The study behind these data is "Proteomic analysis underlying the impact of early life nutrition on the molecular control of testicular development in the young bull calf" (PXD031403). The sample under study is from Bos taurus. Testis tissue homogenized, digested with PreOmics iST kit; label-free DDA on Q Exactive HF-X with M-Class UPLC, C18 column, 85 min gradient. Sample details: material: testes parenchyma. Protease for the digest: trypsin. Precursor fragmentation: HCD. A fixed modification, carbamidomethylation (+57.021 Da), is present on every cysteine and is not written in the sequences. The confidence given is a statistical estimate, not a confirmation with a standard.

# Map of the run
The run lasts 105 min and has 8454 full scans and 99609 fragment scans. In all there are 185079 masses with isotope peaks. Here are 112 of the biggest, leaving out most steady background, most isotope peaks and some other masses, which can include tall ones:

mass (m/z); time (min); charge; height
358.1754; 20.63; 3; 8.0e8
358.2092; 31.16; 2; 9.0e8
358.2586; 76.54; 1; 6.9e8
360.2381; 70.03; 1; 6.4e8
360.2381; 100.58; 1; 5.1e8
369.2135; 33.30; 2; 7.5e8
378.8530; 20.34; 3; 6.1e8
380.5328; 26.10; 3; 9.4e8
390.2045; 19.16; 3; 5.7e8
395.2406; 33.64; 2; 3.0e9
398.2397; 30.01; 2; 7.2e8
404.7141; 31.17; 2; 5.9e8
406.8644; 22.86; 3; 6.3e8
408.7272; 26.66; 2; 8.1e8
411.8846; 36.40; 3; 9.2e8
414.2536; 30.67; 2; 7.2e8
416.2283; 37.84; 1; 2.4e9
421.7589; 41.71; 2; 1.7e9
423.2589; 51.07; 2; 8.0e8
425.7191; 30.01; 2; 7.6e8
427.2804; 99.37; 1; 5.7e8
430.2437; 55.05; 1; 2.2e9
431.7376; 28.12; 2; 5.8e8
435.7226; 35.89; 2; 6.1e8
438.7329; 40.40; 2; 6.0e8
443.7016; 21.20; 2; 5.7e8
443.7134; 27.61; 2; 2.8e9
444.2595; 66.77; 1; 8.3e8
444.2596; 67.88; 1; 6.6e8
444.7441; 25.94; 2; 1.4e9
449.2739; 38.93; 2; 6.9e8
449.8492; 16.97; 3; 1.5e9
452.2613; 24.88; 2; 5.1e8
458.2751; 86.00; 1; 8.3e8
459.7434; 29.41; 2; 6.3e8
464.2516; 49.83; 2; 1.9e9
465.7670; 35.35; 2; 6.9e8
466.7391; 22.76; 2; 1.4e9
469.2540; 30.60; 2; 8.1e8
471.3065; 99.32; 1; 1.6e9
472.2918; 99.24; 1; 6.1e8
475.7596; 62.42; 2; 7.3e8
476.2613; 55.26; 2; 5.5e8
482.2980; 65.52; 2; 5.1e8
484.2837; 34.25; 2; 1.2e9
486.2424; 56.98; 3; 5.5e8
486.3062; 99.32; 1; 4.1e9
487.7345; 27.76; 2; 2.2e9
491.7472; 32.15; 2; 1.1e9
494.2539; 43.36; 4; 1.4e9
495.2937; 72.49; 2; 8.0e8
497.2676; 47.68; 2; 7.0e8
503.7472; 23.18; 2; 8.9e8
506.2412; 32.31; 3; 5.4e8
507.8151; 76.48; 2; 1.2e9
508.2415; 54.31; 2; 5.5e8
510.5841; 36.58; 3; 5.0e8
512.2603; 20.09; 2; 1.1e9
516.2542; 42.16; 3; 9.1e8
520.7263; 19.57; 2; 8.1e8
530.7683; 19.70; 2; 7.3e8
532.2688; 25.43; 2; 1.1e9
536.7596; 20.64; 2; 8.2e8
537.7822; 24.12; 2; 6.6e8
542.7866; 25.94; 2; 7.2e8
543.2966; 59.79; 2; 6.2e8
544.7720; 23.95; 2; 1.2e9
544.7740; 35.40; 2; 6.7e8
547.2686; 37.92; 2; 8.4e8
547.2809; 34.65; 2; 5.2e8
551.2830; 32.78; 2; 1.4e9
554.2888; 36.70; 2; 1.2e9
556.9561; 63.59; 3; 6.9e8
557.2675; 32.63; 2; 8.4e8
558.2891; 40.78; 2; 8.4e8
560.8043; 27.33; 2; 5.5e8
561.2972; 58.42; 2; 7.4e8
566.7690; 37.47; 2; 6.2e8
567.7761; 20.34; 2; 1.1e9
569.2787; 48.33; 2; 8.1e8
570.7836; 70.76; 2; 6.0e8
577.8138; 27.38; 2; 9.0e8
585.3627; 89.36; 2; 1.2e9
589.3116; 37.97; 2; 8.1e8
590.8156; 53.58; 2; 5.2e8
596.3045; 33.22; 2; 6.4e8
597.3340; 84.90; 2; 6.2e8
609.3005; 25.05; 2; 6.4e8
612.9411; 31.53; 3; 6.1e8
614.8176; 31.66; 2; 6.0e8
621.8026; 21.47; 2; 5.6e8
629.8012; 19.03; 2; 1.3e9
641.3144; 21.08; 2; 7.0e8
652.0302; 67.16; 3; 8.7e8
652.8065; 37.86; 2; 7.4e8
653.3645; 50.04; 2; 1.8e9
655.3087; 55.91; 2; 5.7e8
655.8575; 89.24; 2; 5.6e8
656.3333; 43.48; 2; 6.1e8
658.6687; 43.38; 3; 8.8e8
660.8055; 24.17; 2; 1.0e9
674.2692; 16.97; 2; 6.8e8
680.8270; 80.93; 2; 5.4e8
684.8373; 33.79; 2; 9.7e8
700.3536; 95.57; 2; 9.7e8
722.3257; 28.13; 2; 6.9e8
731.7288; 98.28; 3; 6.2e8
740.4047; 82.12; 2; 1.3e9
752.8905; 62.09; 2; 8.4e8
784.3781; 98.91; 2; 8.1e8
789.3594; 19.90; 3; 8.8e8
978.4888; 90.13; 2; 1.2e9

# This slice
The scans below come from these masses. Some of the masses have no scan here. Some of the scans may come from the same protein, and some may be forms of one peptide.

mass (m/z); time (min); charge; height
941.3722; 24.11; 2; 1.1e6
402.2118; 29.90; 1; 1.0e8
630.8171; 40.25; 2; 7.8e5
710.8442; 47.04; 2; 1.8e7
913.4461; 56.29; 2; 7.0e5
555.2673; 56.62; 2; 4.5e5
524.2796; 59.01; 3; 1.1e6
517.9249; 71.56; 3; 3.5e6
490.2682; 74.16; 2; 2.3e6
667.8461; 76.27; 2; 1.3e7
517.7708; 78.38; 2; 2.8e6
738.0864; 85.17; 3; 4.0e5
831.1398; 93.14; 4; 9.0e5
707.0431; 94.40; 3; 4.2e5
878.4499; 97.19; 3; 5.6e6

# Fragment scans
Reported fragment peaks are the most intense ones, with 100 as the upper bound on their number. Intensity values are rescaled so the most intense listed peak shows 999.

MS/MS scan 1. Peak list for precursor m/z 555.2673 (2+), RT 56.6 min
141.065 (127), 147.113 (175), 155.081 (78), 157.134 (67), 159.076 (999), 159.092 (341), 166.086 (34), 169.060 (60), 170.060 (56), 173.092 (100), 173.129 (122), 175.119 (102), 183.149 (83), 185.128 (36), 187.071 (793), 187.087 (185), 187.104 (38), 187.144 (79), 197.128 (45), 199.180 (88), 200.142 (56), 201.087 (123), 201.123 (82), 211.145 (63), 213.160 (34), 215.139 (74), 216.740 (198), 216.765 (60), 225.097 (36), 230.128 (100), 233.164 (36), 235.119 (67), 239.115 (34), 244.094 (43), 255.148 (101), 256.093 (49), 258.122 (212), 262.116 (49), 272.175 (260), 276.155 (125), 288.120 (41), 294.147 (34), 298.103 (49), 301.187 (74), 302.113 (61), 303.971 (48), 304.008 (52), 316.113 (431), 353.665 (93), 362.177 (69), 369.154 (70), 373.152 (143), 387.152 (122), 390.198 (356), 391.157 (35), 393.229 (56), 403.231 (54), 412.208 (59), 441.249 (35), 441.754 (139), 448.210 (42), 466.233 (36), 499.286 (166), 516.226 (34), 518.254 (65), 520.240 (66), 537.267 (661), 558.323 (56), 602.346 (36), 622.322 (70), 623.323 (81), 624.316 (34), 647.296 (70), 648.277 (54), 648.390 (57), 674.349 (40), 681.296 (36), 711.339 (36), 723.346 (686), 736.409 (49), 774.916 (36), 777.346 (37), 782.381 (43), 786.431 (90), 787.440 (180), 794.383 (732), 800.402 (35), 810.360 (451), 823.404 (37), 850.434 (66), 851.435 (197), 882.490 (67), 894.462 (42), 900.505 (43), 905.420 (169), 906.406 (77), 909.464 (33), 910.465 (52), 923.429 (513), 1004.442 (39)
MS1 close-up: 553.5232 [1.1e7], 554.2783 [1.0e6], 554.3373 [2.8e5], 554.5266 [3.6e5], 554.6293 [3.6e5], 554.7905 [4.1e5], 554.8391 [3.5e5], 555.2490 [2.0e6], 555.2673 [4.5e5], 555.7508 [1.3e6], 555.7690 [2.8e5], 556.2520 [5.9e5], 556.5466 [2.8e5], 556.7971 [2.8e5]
ID: WIYEDVER
Estimated probability: 99%
Protein: Calumenin (CALU, A0A3Q1NC75)
Ion assignments: {"W immonium": 159.092, "y1": 175.119, "a2": 272.175, "y3": 403.231, "y4": 518.254, "y5": 647.296, "y6": 810.360, "y7-H2O": 905.420, "y7-NH3": 906.406, "y7": 923.429}

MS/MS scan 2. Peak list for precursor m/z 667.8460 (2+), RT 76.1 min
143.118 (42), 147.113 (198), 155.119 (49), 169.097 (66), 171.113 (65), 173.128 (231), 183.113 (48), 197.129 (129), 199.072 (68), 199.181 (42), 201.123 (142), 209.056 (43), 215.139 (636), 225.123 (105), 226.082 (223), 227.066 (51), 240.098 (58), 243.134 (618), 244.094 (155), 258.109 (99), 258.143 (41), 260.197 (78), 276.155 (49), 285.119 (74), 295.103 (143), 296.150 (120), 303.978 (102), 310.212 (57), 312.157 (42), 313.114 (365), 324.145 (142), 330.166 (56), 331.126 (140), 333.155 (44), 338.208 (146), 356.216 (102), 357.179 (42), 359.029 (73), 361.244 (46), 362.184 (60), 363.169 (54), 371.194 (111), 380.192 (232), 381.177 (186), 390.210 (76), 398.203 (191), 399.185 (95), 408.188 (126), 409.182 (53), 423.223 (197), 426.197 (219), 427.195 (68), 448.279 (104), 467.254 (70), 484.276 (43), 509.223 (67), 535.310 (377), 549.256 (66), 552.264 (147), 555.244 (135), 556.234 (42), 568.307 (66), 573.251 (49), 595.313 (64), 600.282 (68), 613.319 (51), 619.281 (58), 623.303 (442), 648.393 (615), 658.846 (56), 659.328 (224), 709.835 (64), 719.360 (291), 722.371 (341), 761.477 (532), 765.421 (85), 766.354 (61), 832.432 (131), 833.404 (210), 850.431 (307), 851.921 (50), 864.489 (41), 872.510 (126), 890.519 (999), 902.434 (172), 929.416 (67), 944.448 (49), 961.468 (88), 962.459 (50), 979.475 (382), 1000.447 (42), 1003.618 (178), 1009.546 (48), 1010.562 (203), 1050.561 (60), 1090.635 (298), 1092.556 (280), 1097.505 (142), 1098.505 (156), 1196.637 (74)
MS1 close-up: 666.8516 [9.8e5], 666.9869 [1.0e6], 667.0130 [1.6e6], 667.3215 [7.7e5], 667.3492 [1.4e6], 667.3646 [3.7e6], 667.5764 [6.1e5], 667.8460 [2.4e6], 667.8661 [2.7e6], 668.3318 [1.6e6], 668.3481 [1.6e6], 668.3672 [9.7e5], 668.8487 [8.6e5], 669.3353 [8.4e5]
ID: ELLEQVAEFEK
Estimated probability: 99%
Protein: Leucine zipper transcription factor-like protein 1 (LZTFL1, Q3ZBL4)
Ion assignments: {"y1": 147.113, "a2": 215.139, "b2-H2O": 225.123, "b2": 243.134, "y2-H2O": 258.143, "y2": 276.155, "y5^2+": 312.157, "b3-H2O": 338.208, "b3": 356.216, "int. EQV": 357.179, "int. LEQ": 371.194, "y3": 423.223, "b4-H2O": 467.254, "int. LLEQ": 484.276, "y4": 552.264, "b5-H2O": 595.313, "b5": 613.319, "y5": 623.303, "precursor-H2O^2+": 658.846, "precursor-NH3^2+": 659.328, "y6": 722.371, "b7-H2O": 765.421, "y7-NH3": 833.404, "y7": 850.431, "y8-H2O": 961.468, "y8": 979.475, "y9": 1092.556}

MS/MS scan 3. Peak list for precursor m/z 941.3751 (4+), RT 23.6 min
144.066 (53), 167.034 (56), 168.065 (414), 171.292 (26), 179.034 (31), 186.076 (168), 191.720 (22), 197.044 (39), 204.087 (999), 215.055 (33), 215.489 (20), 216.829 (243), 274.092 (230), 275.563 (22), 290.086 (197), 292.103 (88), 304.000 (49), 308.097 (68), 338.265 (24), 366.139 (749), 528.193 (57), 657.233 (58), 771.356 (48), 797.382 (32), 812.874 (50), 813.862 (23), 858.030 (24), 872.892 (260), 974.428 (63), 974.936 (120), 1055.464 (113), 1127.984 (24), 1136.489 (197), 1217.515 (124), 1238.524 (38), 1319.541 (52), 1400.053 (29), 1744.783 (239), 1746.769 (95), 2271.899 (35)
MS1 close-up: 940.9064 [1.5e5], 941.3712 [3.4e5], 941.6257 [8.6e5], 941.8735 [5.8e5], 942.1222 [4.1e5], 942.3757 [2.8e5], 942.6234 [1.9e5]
ID: no peptide assigned

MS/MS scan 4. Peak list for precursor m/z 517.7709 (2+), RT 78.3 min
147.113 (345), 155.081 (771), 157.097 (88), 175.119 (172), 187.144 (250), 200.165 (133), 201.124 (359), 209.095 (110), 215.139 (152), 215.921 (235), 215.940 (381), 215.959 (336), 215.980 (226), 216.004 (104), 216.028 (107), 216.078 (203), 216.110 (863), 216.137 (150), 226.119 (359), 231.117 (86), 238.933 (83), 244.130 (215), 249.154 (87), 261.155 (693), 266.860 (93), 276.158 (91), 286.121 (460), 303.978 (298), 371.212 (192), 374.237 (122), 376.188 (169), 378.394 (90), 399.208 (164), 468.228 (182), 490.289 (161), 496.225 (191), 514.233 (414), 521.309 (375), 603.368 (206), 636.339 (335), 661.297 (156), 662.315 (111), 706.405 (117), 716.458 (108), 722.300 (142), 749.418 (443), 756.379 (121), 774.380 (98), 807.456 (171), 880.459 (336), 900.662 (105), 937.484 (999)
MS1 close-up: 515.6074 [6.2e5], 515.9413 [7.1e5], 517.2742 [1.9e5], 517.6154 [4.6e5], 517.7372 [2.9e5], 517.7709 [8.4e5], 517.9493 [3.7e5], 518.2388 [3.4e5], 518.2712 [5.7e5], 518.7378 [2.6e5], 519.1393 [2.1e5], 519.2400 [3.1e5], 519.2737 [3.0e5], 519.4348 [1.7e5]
ID: PGMLDFINK
Estimated probability: 99%
Protein: Enoyl-CoA delta isomerase 2 (ECI2, F1MWY9)
Ion assignments: {"y1": 147.113, "b2": 155.081, "y2-NH3": 244.130, "y2": 261.155, "b3": 286.121, "a4": 371.212, "y3": 374.237, "int. LDF": 376.188, "b4": 399.208, "b5-H2O": 496.225, "b5": 514.233, "y4": 521.309, "y5": 636.339, "b6": 661.297, "y6": 749.418, "b7-H2O": 756.379, "b7": 774.380, "y7": 880.459, "y8": 937.484}

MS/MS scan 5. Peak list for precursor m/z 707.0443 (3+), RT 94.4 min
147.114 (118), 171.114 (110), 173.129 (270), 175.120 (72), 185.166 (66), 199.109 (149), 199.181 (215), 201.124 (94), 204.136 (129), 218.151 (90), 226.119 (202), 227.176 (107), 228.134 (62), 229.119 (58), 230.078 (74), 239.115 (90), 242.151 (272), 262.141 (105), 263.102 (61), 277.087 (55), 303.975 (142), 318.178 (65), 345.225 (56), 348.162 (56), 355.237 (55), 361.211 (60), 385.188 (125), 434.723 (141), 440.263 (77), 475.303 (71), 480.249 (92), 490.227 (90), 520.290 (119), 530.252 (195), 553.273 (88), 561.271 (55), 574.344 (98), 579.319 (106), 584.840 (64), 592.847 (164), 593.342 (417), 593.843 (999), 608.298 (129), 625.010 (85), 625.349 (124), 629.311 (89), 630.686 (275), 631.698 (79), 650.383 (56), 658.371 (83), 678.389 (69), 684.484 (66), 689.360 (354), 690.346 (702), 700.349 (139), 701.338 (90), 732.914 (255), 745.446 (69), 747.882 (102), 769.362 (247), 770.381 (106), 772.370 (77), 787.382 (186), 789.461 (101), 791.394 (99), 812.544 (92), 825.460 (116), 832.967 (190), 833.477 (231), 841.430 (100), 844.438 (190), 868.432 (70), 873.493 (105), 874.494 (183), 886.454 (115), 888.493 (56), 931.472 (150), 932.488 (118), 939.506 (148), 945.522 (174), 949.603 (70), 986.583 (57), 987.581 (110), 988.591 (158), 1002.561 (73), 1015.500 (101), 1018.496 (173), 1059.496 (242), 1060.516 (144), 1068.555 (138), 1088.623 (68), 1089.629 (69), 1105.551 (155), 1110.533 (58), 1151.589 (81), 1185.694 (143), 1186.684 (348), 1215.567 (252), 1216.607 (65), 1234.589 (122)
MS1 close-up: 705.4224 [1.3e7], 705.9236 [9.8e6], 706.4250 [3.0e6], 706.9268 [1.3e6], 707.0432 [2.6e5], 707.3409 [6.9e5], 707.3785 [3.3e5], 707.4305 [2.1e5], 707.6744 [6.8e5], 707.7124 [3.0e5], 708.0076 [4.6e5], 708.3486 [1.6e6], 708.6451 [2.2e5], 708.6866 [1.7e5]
ID: NDPQSITADDLHQLLIVAR
Estimated probability: 90%
Protein: Mini-chromosome maintenance complex-binding protein (MCMBP, A5PJM5)
Ion assignments: {"y1": 175.120, "b2": 230.078, "y3": 345.225, "y8^2+": 475.303, "y17^3+": 630.686, "y6": 684.484, "y13^2+": 732.914, "y14^2+": 789.461, "y7": 812.544, "y15^2+": 832.967, "y16-NH3^2+": 888.493, "y17^2+": 945.522, "y8": 949.603}

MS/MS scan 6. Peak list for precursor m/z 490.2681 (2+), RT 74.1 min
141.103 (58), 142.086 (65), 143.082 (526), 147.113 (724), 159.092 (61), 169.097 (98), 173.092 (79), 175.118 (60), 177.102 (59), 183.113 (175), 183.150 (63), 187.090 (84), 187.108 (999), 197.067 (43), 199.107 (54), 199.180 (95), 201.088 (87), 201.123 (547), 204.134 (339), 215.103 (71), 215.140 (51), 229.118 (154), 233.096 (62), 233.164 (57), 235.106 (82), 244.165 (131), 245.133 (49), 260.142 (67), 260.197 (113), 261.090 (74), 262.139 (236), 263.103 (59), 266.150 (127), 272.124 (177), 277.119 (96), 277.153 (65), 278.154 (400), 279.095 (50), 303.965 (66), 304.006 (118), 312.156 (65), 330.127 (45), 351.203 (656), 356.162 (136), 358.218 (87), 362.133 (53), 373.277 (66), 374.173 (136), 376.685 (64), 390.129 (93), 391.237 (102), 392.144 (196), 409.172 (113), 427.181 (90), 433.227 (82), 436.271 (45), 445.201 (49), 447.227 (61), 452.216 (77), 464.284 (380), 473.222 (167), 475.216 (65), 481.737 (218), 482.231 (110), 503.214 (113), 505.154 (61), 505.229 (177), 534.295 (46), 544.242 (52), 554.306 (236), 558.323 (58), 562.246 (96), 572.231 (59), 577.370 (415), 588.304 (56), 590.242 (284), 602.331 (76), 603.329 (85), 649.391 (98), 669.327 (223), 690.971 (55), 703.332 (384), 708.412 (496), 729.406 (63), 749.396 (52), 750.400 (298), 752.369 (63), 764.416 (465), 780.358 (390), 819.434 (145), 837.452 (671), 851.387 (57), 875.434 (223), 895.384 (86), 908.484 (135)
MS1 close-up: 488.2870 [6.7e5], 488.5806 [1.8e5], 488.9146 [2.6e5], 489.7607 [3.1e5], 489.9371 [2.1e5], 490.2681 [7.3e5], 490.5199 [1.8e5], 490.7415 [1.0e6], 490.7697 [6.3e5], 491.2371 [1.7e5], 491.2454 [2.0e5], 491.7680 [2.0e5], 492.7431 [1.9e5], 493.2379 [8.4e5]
ID: AAEMLLFGK
Estimated probability: 99%
Protein: Enoyl-CoA delta isomerase 2 (ECI2, F1MWY9)
Ion assignments: {"b2": 143.082, "y1": 147.113, "y2-NH3": 187.108, "y2": 204.134, "b3": 272.124, "y3": 351.203, "int. EML-H2O": 356.162, "int. MLL": 358.218, "int. EML": 374.173, "y4": 464.284, "y5": 577.370, "y6": 708.412, "y7-H2O": 819.434, "y7": 837.452, "y8": 908.484}

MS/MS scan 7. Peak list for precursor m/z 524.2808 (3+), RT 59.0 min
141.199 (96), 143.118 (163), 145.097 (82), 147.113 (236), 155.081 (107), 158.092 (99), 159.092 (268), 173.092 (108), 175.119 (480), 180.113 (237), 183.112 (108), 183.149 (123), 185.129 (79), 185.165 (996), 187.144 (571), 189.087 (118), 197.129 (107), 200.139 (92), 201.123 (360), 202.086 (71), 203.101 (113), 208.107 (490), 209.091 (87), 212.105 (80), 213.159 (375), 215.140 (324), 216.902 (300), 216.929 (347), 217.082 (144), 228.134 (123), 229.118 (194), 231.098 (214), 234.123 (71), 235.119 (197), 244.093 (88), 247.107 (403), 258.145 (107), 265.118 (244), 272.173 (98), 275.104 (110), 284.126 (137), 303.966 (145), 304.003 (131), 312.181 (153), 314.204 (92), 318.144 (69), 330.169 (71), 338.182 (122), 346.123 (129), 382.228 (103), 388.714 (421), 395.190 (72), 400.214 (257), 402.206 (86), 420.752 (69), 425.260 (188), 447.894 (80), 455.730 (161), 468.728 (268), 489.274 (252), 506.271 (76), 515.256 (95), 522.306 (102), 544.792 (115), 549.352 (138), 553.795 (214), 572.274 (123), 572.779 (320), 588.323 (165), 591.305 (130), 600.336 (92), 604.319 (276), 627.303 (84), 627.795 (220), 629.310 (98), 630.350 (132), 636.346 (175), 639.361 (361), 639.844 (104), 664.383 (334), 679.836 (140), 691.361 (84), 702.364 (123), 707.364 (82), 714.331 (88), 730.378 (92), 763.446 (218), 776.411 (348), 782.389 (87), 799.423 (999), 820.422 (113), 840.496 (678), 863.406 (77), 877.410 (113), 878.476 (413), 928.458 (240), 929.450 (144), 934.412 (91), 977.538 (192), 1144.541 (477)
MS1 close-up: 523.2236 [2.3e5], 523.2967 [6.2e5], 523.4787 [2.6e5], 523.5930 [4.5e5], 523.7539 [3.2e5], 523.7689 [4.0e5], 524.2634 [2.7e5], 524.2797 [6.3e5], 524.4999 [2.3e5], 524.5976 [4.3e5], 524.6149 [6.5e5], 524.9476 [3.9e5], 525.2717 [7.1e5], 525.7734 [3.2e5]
ID: VLTLSEEPNYLHR
Estimated probability: 99%
Protein: Phosphatase PP2A regulatory subunit A/Splicing factor 3B subunit 1-like HEAT repeat domain-containing protein (LOC132344360, A0AAA9T9R0)
Ion assignments: {"y1-NH3": 158.092, "y1": 175.119, "a2": 185.165, "b2": 213.159, "y2": 312.181, "b3": 314.204, "int. SEE": 346.123, "y6^2+": 400.214, "y3": 425.260, "y7-H2O^2+": 455.730, "y9^2+": 572.779, "y4": 588.323, "y10^2+": 629.310, "y11^2+": 679.836, "y5": 702.364, "y6-NH3": 782.389, "y6": 799.423, "y7": 928.458, "y9": 1144.541}

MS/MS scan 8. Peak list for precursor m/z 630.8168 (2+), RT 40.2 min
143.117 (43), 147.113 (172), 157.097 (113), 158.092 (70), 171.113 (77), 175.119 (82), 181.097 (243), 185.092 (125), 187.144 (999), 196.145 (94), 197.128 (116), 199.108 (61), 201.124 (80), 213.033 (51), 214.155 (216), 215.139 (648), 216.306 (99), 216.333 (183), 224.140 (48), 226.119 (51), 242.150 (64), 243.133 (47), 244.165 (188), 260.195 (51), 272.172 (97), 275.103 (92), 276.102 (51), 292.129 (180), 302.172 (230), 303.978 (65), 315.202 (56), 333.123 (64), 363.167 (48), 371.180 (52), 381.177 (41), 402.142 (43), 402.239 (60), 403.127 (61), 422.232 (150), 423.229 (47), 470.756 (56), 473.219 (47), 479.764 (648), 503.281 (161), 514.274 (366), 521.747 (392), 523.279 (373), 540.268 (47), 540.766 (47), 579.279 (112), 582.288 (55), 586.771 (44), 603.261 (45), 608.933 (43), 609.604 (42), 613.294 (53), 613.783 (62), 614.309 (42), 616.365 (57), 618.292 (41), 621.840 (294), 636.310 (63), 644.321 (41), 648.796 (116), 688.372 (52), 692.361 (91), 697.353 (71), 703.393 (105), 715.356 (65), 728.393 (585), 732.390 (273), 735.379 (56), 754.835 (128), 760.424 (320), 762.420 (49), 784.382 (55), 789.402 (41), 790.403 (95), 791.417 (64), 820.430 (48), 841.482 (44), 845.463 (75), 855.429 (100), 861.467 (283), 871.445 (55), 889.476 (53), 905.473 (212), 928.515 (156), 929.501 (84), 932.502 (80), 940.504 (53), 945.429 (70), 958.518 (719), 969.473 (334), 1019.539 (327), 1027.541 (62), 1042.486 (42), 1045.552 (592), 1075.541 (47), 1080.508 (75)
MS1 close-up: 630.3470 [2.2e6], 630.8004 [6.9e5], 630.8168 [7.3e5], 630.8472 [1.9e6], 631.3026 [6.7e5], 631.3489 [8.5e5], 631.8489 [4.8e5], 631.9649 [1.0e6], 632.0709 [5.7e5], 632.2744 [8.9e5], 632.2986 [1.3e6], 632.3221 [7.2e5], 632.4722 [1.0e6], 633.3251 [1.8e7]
ID: NAM(ox)SLPQLNEK
Estimated probability: 90%
Protein: CDC42 effector protein 4 (CDC42EP4, A0A3Q1LHS7)
Ion assignments: {"y1": 147.113, "a2": 158.092, "b3": 333.123, "b4-H2O": 402.142, "b4-NH3": 403.127, "y4": 503.281, "y5-NH3": 614.309, "y6": 728.393, "y7": 841.482, "b8": 871.445, "y8": 928.515, "y9": 1075.541}
Likely interfering peptide: TLSPTGSITSAPK/2 at m/z 630.35, with b2 215.139, y2 244.165, b3 302.172, y3 315.202, y6 616.365, b7 644.321, y8 760.424, y9 861.467, y10 958.518, y11 1045.552

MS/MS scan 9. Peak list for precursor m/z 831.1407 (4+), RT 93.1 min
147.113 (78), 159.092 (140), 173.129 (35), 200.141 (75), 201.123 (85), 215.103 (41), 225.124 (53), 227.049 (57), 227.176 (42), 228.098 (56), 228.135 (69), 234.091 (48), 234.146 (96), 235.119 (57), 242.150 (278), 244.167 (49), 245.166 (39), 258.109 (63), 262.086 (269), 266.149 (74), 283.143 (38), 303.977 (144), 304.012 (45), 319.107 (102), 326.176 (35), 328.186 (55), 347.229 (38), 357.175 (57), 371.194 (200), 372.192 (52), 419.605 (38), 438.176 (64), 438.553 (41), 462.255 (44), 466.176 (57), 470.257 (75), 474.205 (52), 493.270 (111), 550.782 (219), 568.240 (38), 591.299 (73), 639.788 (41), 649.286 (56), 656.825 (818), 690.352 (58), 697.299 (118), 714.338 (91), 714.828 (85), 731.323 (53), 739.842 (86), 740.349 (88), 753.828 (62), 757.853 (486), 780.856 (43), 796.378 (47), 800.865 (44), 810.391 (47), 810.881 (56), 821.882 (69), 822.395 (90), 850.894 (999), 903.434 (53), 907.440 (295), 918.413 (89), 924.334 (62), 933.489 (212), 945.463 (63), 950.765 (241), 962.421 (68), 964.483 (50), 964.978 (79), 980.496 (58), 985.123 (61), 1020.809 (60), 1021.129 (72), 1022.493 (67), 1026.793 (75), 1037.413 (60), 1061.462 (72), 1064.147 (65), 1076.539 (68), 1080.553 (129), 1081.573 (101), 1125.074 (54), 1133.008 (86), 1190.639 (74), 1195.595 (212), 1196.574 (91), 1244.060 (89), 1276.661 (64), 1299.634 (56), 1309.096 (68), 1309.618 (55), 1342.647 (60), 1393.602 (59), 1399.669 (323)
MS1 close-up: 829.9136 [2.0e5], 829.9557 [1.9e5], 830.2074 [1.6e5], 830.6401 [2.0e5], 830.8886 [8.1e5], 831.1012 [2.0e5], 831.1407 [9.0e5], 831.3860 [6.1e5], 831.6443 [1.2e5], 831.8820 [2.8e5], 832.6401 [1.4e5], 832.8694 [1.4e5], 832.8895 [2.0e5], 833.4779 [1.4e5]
ID: none found
Some peaks fit a peptide that may have been co-isolated: TCGFDFTGAIEDISK/2 at m/z 830.88, with y1 147.113, y2 234.146, b2 262.086, b3 319.107, y3 347.229, y4 462.255, b4 466.176, y5 591.299, y9 933.489, y10 1080.553, y12 1342.647, y13 1399.669

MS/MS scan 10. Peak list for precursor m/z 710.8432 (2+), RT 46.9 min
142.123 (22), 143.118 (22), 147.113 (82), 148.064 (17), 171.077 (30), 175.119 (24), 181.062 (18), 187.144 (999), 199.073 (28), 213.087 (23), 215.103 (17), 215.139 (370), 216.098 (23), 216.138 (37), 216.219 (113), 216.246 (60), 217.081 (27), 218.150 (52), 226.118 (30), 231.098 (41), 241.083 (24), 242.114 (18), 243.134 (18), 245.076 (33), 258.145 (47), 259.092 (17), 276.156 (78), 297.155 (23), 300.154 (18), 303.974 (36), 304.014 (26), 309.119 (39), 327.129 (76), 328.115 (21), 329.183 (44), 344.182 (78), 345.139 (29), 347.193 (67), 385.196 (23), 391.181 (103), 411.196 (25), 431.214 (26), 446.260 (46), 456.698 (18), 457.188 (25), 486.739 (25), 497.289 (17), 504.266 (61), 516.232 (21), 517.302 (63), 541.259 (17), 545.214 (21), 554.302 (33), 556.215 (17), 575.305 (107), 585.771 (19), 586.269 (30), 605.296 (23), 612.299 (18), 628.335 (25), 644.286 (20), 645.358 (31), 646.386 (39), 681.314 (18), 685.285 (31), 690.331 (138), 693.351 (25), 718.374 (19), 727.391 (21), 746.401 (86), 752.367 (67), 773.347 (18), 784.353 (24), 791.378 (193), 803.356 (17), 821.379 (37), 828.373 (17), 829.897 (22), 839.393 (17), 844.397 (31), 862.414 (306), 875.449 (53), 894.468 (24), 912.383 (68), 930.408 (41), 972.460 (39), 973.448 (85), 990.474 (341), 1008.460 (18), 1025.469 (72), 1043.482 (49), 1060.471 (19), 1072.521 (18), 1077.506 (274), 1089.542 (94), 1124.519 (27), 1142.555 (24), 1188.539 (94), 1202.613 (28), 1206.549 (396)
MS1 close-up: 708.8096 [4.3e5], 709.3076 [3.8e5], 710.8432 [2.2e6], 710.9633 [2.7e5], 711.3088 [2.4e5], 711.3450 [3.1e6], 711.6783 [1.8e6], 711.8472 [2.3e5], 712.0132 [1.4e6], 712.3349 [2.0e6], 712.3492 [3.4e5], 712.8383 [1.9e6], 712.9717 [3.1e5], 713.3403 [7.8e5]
ID: TIESQATDALDEK
Estimated probability: 99%
Protein: Leucine zipper transcription factor-like protein 1 (LZTFL1, Q3ZBL4)
Ion assignments: {"y1": 147.113, "a2": 187.144, "int. ES-H2O": 199.073, "b2": 215.139, "int. SQ": 216.098, "int. ES": 217.081, "int. IE": 243.134, "int. DE": 245.076, "y2-H2O": 258.145, "y2": 276.156, "int. DAL": 300.154, "int. ESQ-H2O": 327.129, "b3": 344.182, "int. ESQ": 345.139, "y3": 391.181, "b4": 431.214, "y9-H2O^2+": 486.739, "y4": 504.266, "b5-H2O": 541.259, "y5": 575.305, "b6-H2O": 612.299, "y6": 690.331, "y7": 791.378, "b8-H2O": 828.373, "y8-H2O": 844.397, "y8": 862.414, "y9-H2O": 972.460, "y9-NH3": 973.448, "y9": 990.474, "y10-NH3": 1060.471, "y10": 1077.506, "y11-H2O": 1188.539, "y11": 1206.549}
Likely interfering peptide: EESKPQACLVDETQAVEAK/3 at m/z 711.34, with y2 218.150, b2 259.092, y3 347.193, y4 446.260, y5 517.302, y6 645.358, y7 746.401, y8 875.449, b9 1043.482, y10 1089.542, b10 1142.555

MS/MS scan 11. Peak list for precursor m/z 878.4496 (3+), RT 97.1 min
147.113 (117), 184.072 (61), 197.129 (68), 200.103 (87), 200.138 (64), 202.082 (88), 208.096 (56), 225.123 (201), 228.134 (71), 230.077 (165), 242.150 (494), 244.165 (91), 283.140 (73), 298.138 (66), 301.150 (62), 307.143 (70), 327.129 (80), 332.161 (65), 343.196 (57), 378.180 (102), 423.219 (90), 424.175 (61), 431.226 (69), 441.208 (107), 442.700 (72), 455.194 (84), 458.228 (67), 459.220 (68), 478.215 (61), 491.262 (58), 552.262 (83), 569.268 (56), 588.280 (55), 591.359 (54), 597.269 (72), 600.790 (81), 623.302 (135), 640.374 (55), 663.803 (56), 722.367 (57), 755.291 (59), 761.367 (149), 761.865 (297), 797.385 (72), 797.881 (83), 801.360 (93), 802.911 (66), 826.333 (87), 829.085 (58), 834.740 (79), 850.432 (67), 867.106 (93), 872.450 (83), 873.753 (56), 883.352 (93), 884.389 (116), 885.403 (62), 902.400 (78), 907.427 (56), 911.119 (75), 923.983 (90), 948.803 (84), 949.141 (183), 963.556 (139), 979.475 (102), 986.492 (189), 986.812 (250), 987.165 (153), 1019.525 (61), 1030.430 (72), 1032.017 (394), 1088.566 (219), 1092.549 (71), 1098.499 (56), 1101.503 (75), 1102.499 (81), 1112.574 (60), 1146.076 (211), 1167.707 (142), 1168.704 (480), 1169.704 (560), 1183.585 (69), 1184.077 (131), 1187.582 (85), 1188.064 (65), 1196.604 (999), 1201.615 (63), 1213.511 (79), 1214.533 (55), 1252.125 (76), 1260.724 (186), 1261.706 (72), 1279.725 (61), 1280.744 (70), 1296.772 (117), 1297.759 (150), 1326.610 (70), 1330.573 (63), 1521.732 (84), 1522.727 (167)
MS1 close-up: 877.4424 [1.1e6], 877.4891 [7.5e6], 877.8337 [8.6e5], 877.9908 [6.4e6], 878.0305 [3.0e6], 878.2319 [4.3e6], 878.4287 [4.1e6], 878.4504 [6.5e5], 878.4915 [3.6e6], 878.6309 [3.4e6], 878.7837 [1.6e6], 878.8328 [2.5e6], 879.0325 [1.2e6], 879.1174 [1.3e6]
Relative to scan 2, the neutral mass is about 1298.65 Da heavier. Shared peaks include scan 2's y1, y3, y4, y5, y6, y7, y8 and y9.
ID: LQTDISELENRELLEQVAEFEK
Estimated probability: 99%
Protein: Leucine zipper transcription factor-like protein 1 (LZTFL1, Q3ZBL4)
Ion assignments: {"y1": 147.113, "b2-NH3": 225.123, "b2": 242.150, "b3": 343.196, "y3": 423.219, "b4": 458.228, "y4": 552.262, "y5": 623.302, "y6": 722.367, "y13^2+": 802.911, "y7": 850.432, "precursor-H2O^3+": 872.450, "y15^2+": 923.983, "y8": 979.475, "y17^2+": 1032.017, "y18^2+": 1088.566, "y9": 1092.549, "y19^2+": 1146.076, "y20-H2O^2+": 1187.582, "y20-NH3^2+": 1188.064, "y20^2+": 1196.604, "y21-NH3^2+": 1252.125}

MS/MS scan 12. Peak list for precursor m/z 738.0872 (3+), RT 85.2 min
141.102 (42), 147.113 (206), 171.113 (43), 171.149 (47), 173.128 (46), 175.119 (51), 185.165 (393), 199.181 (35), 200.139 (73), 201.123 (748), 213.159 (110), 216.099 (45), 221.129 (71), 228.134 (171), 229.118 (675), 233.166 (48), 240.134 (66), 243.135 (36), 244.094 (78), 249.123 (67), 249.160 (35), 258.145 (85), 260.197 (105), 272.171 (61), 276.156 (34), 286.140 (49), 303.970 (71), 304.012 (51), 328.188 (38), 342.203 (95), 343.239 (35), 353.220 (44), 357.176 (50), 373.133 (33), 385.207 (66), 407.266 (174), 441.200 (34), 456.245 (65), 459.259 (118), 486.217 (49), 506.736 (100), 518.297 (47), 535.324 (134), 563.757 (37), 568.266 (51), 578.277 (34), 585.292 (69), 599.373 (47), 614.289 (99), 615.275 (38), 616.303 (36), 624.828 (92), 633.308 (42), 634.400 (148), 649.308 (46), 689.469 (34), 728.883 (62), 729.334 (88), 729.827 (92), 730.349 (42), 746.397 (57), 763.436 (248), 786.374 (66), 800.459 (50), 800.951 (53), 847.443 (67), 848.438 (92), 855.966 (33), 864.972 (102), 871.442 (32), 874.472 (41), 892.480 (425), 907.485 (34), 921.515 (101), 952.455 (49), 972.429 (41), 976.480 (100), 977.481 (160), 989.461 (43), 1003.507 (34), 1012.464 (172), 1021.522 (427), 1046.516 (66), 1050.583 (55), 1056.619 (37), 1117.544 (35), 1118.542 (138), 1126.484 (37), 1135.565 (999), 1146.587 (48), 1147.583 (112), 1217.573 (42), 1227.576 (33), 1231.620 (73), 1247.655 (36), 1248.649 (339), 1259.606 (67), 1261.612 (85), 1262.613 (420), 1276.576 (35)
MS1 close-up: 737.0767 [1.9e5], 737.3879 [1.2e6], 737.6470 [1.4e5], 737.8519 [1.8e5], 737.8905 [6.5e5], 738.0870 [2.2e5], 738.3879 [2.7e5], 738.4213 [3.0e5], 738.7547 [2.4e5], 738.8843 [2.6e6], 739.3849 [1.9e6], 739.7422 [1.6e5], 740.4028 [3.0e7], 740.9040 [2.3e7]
ID: IGSILENSTLQTEVKPILEK
Estimated probability: 90%
Protein: Phosphatase PP2A regulatory subunit A/Splicing factor 3B subunit 1-like HEAT repeat domain-containing protein (LOC132344360, A0AAA9T9R0)
Ion assignments: {"y1": 147.113, "b2": 171.113, "b3-H2O": 240.134, "b3": 258.145, "y2": 276.156, "b4-H2O": 353.220, "y5": 599.373, "y14^2+": 800.459, "b16^2+": 855.966, "y15^2+": 864.972, "y16^2+": 921.515}
Likely interfering peptide: VIDGLETLDELEK/2 at m/z 737.39, with b2 213.159, b3 328.188, b4 385.207, y5 633.308, y6 746.397, y7 847.443, y8 976.480, y10 1146.587, y11 1261.612

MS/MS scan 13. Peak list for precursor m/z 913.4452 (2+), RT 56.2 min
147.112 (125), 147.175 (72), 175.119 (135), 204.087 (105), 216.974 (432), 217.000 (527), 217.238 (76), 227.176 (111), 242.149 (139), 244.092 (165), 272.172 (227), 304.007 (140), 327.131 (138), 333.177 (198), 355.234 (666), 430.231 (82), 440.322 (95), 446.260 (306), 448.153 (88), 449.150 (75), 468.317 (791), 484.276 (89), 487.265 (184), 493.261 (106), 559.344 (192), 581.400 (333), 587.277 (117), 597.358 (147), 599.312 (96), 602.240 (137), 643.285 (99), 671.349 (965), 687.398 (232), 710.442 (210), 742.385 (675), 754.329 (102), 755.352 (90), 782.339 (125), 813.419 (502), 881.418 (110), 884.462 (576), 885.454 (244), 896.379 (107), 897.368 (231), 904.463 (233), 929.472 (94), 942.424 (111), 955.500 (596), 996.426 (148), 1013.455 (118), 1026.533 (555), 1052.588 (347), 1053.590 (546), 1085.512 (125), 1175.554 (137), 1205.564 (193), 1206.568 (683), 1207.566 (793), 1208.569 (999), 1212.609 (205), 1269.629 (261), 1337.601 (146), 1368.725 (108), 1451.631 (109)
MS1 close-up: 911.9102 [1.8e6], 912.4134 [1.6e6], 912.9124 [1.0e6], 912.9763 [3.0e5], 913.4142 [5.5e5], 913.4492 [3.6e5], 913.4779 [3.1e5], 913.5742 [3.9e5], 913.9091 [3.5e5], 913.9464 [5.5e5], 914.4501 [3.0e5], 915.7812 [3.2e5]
ID: ALQDEGWAAAAAPSPGSAR
Estimated probability: 99%
Protein: CDC42 effector protein 4 (CDC42EP4, A0A3Q1LHS7)
Ion assignments: {"y1": 175.119, "y5": 487.265, "y7": 671.349, "y8": 742.385, "b7-H2O": 782.339, "y9": 813.419, "y10": 884.462, "b9": 942.424, "y11": 955.500, "b10-NH3": 996.426, "b10": 1013.455, "y12": 1026.533, "y13": 1212.609, "y14": 1269.629}

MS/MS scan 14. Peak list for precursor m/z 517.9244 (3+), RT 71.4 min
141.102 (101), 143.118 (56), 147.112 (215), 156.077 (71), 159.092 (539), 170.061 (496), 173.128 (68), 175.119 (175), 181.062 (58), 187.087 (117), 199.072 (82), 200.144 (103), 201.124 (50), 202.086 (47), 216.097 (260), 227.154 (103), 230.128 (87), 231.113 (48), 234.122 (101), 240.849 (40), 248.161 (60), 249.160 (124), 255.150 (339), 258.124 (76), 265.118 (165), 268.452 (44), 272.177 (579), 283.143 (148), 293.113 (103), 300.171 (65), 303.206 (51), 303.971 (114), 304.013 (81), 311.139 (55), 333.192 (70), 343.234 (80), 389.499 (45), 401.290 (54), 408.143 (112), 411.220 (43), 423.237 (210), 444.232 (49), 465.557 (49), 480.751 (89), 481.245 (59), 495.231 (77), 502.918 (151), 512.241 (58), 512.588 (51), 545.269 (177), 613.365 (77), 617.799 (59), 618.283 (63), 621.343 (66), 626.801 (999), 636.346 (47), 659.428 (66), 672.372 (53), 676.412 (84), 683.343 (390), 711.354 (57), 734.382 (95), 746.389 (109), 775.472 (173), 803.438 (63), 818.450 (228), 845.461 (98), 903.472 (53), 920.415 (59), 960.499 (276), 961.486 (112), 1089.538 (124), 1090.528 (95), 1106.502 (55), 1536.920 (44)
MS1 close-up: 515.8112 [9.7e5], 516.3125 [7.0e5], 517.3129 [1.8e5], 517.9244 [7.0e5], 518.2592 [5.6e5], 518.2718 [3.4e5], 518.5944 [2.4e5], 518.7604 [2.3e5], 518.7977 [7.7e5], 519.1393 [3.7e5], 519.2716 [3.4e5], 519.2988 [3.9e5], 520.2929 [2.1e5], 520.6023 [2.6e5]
Against scan 1, the neutral mass is about 442.23 Da heavier. Shifted by that mass: scan 1's y3 to 845.461 (y6 here), y4 to 960.499 (y7 here), y5 to 1089.538 (y8 here).
ID: WIYEDVERQWK
Estimated probability: 99%
Protein: Calumenin (CALU, A0A3Q1NC75)
Ion assignments: {"y1": 147.112, "W immonium": 159.092, "int. YE-CO": 265.118, "a2": 272.177, "int. YE": 293.113, "b2": 300.171, "y2": 333.192, "int. YED": 408.143, "y6^2+": 423.237, "y7^2+": 480.751, "precursor-NH3^3+": 512.241, "y8^2+": 545.269, "y9-H2O^2+": 617.799, "y9-NH3^2+": 618.283, "y9^2+": 626.801, "y10^2+": 683.343, "y5": 746.389, "y6": 845.461, "y7": 960.499, "y8": 1089.538}

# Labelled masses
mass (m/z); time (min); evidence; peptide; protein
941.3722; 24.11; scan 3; unknown; -
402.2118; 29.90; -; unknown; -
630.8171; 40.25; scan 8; NAM(ox)SLPQLNEK; CDC42EP4
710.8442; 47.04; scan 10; TIESQATDALDEK; LZTFL1
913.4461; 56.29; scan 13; ALQDEGWAAAAAPSPGSAR; CDC42EP4
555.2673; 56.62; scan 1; WIYEDVER; CALU
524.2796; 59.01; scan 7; VLTLSEEPNYLHR; Phosphatase PP2A regulatory subunit A/Splicing factor 3B subunit 1-like HEAT repeat domain-containing protein (A0AAA9T9R0)
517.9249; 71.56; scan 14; WIYEDVERQWK; CALU
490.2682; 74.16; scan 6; AAEMLLFGK; ECI2
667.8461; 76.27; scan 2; ELLEQVAEFEK; LZTFL1
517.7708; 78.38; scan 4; PGMLDFINK; ECI2
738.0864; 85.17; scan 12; IGSILENSTLQTEVKPILEK; Phosphatase PP2A regulatory subunit A/Splicing factor 3B subunit 1-like HEAT repeat domain-containing protein (A0AAA9T9R0)
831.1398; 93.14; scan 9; unknown; -
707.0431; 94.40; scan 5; NDPQSITADDLHQLLIVAR; MCMBP
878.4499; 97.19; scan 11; LQTDISELENRELLEQVAEFEK; LZTFL1

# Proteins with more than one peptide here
- Scans 1 and 14: 2 peptides of Calumenin (CALU, A0A3Q1NC75). These scans cover residues 104-114 of its 315 residues.
- Scans 2, 10 and 11: 3 peptides of Leucine zipper transcription factor-like protein 1 (LZTFL1, Q3ZBL4). These scans cover residues 98-119 and 170-182 of its 299 residues.
- Scans 4 and 6: 2 peptides of Enoyl-CoA delta isomerase 2 (ECI2, F1MWY9). These scans cover residues 81-89 and 295-303 of its 393 residues.
- Scans 7 and 12: 2 peptides of Phosphatase PP2A regulatory subunit A/Splicing factor 3B subunit 1-like HEAT repeat domain-containing protein (LOC132344360, A0AAA9T9R0). These scans cover residues 486-498 and 547-566 of its 614 residues.
- Scans 8 and 13: 2 peptides of CDC42 effector protein 4 (CDC42EP4, A0A3Q1LHS7). These scans cover residues 117-127 and 269-287 of its 369 residues.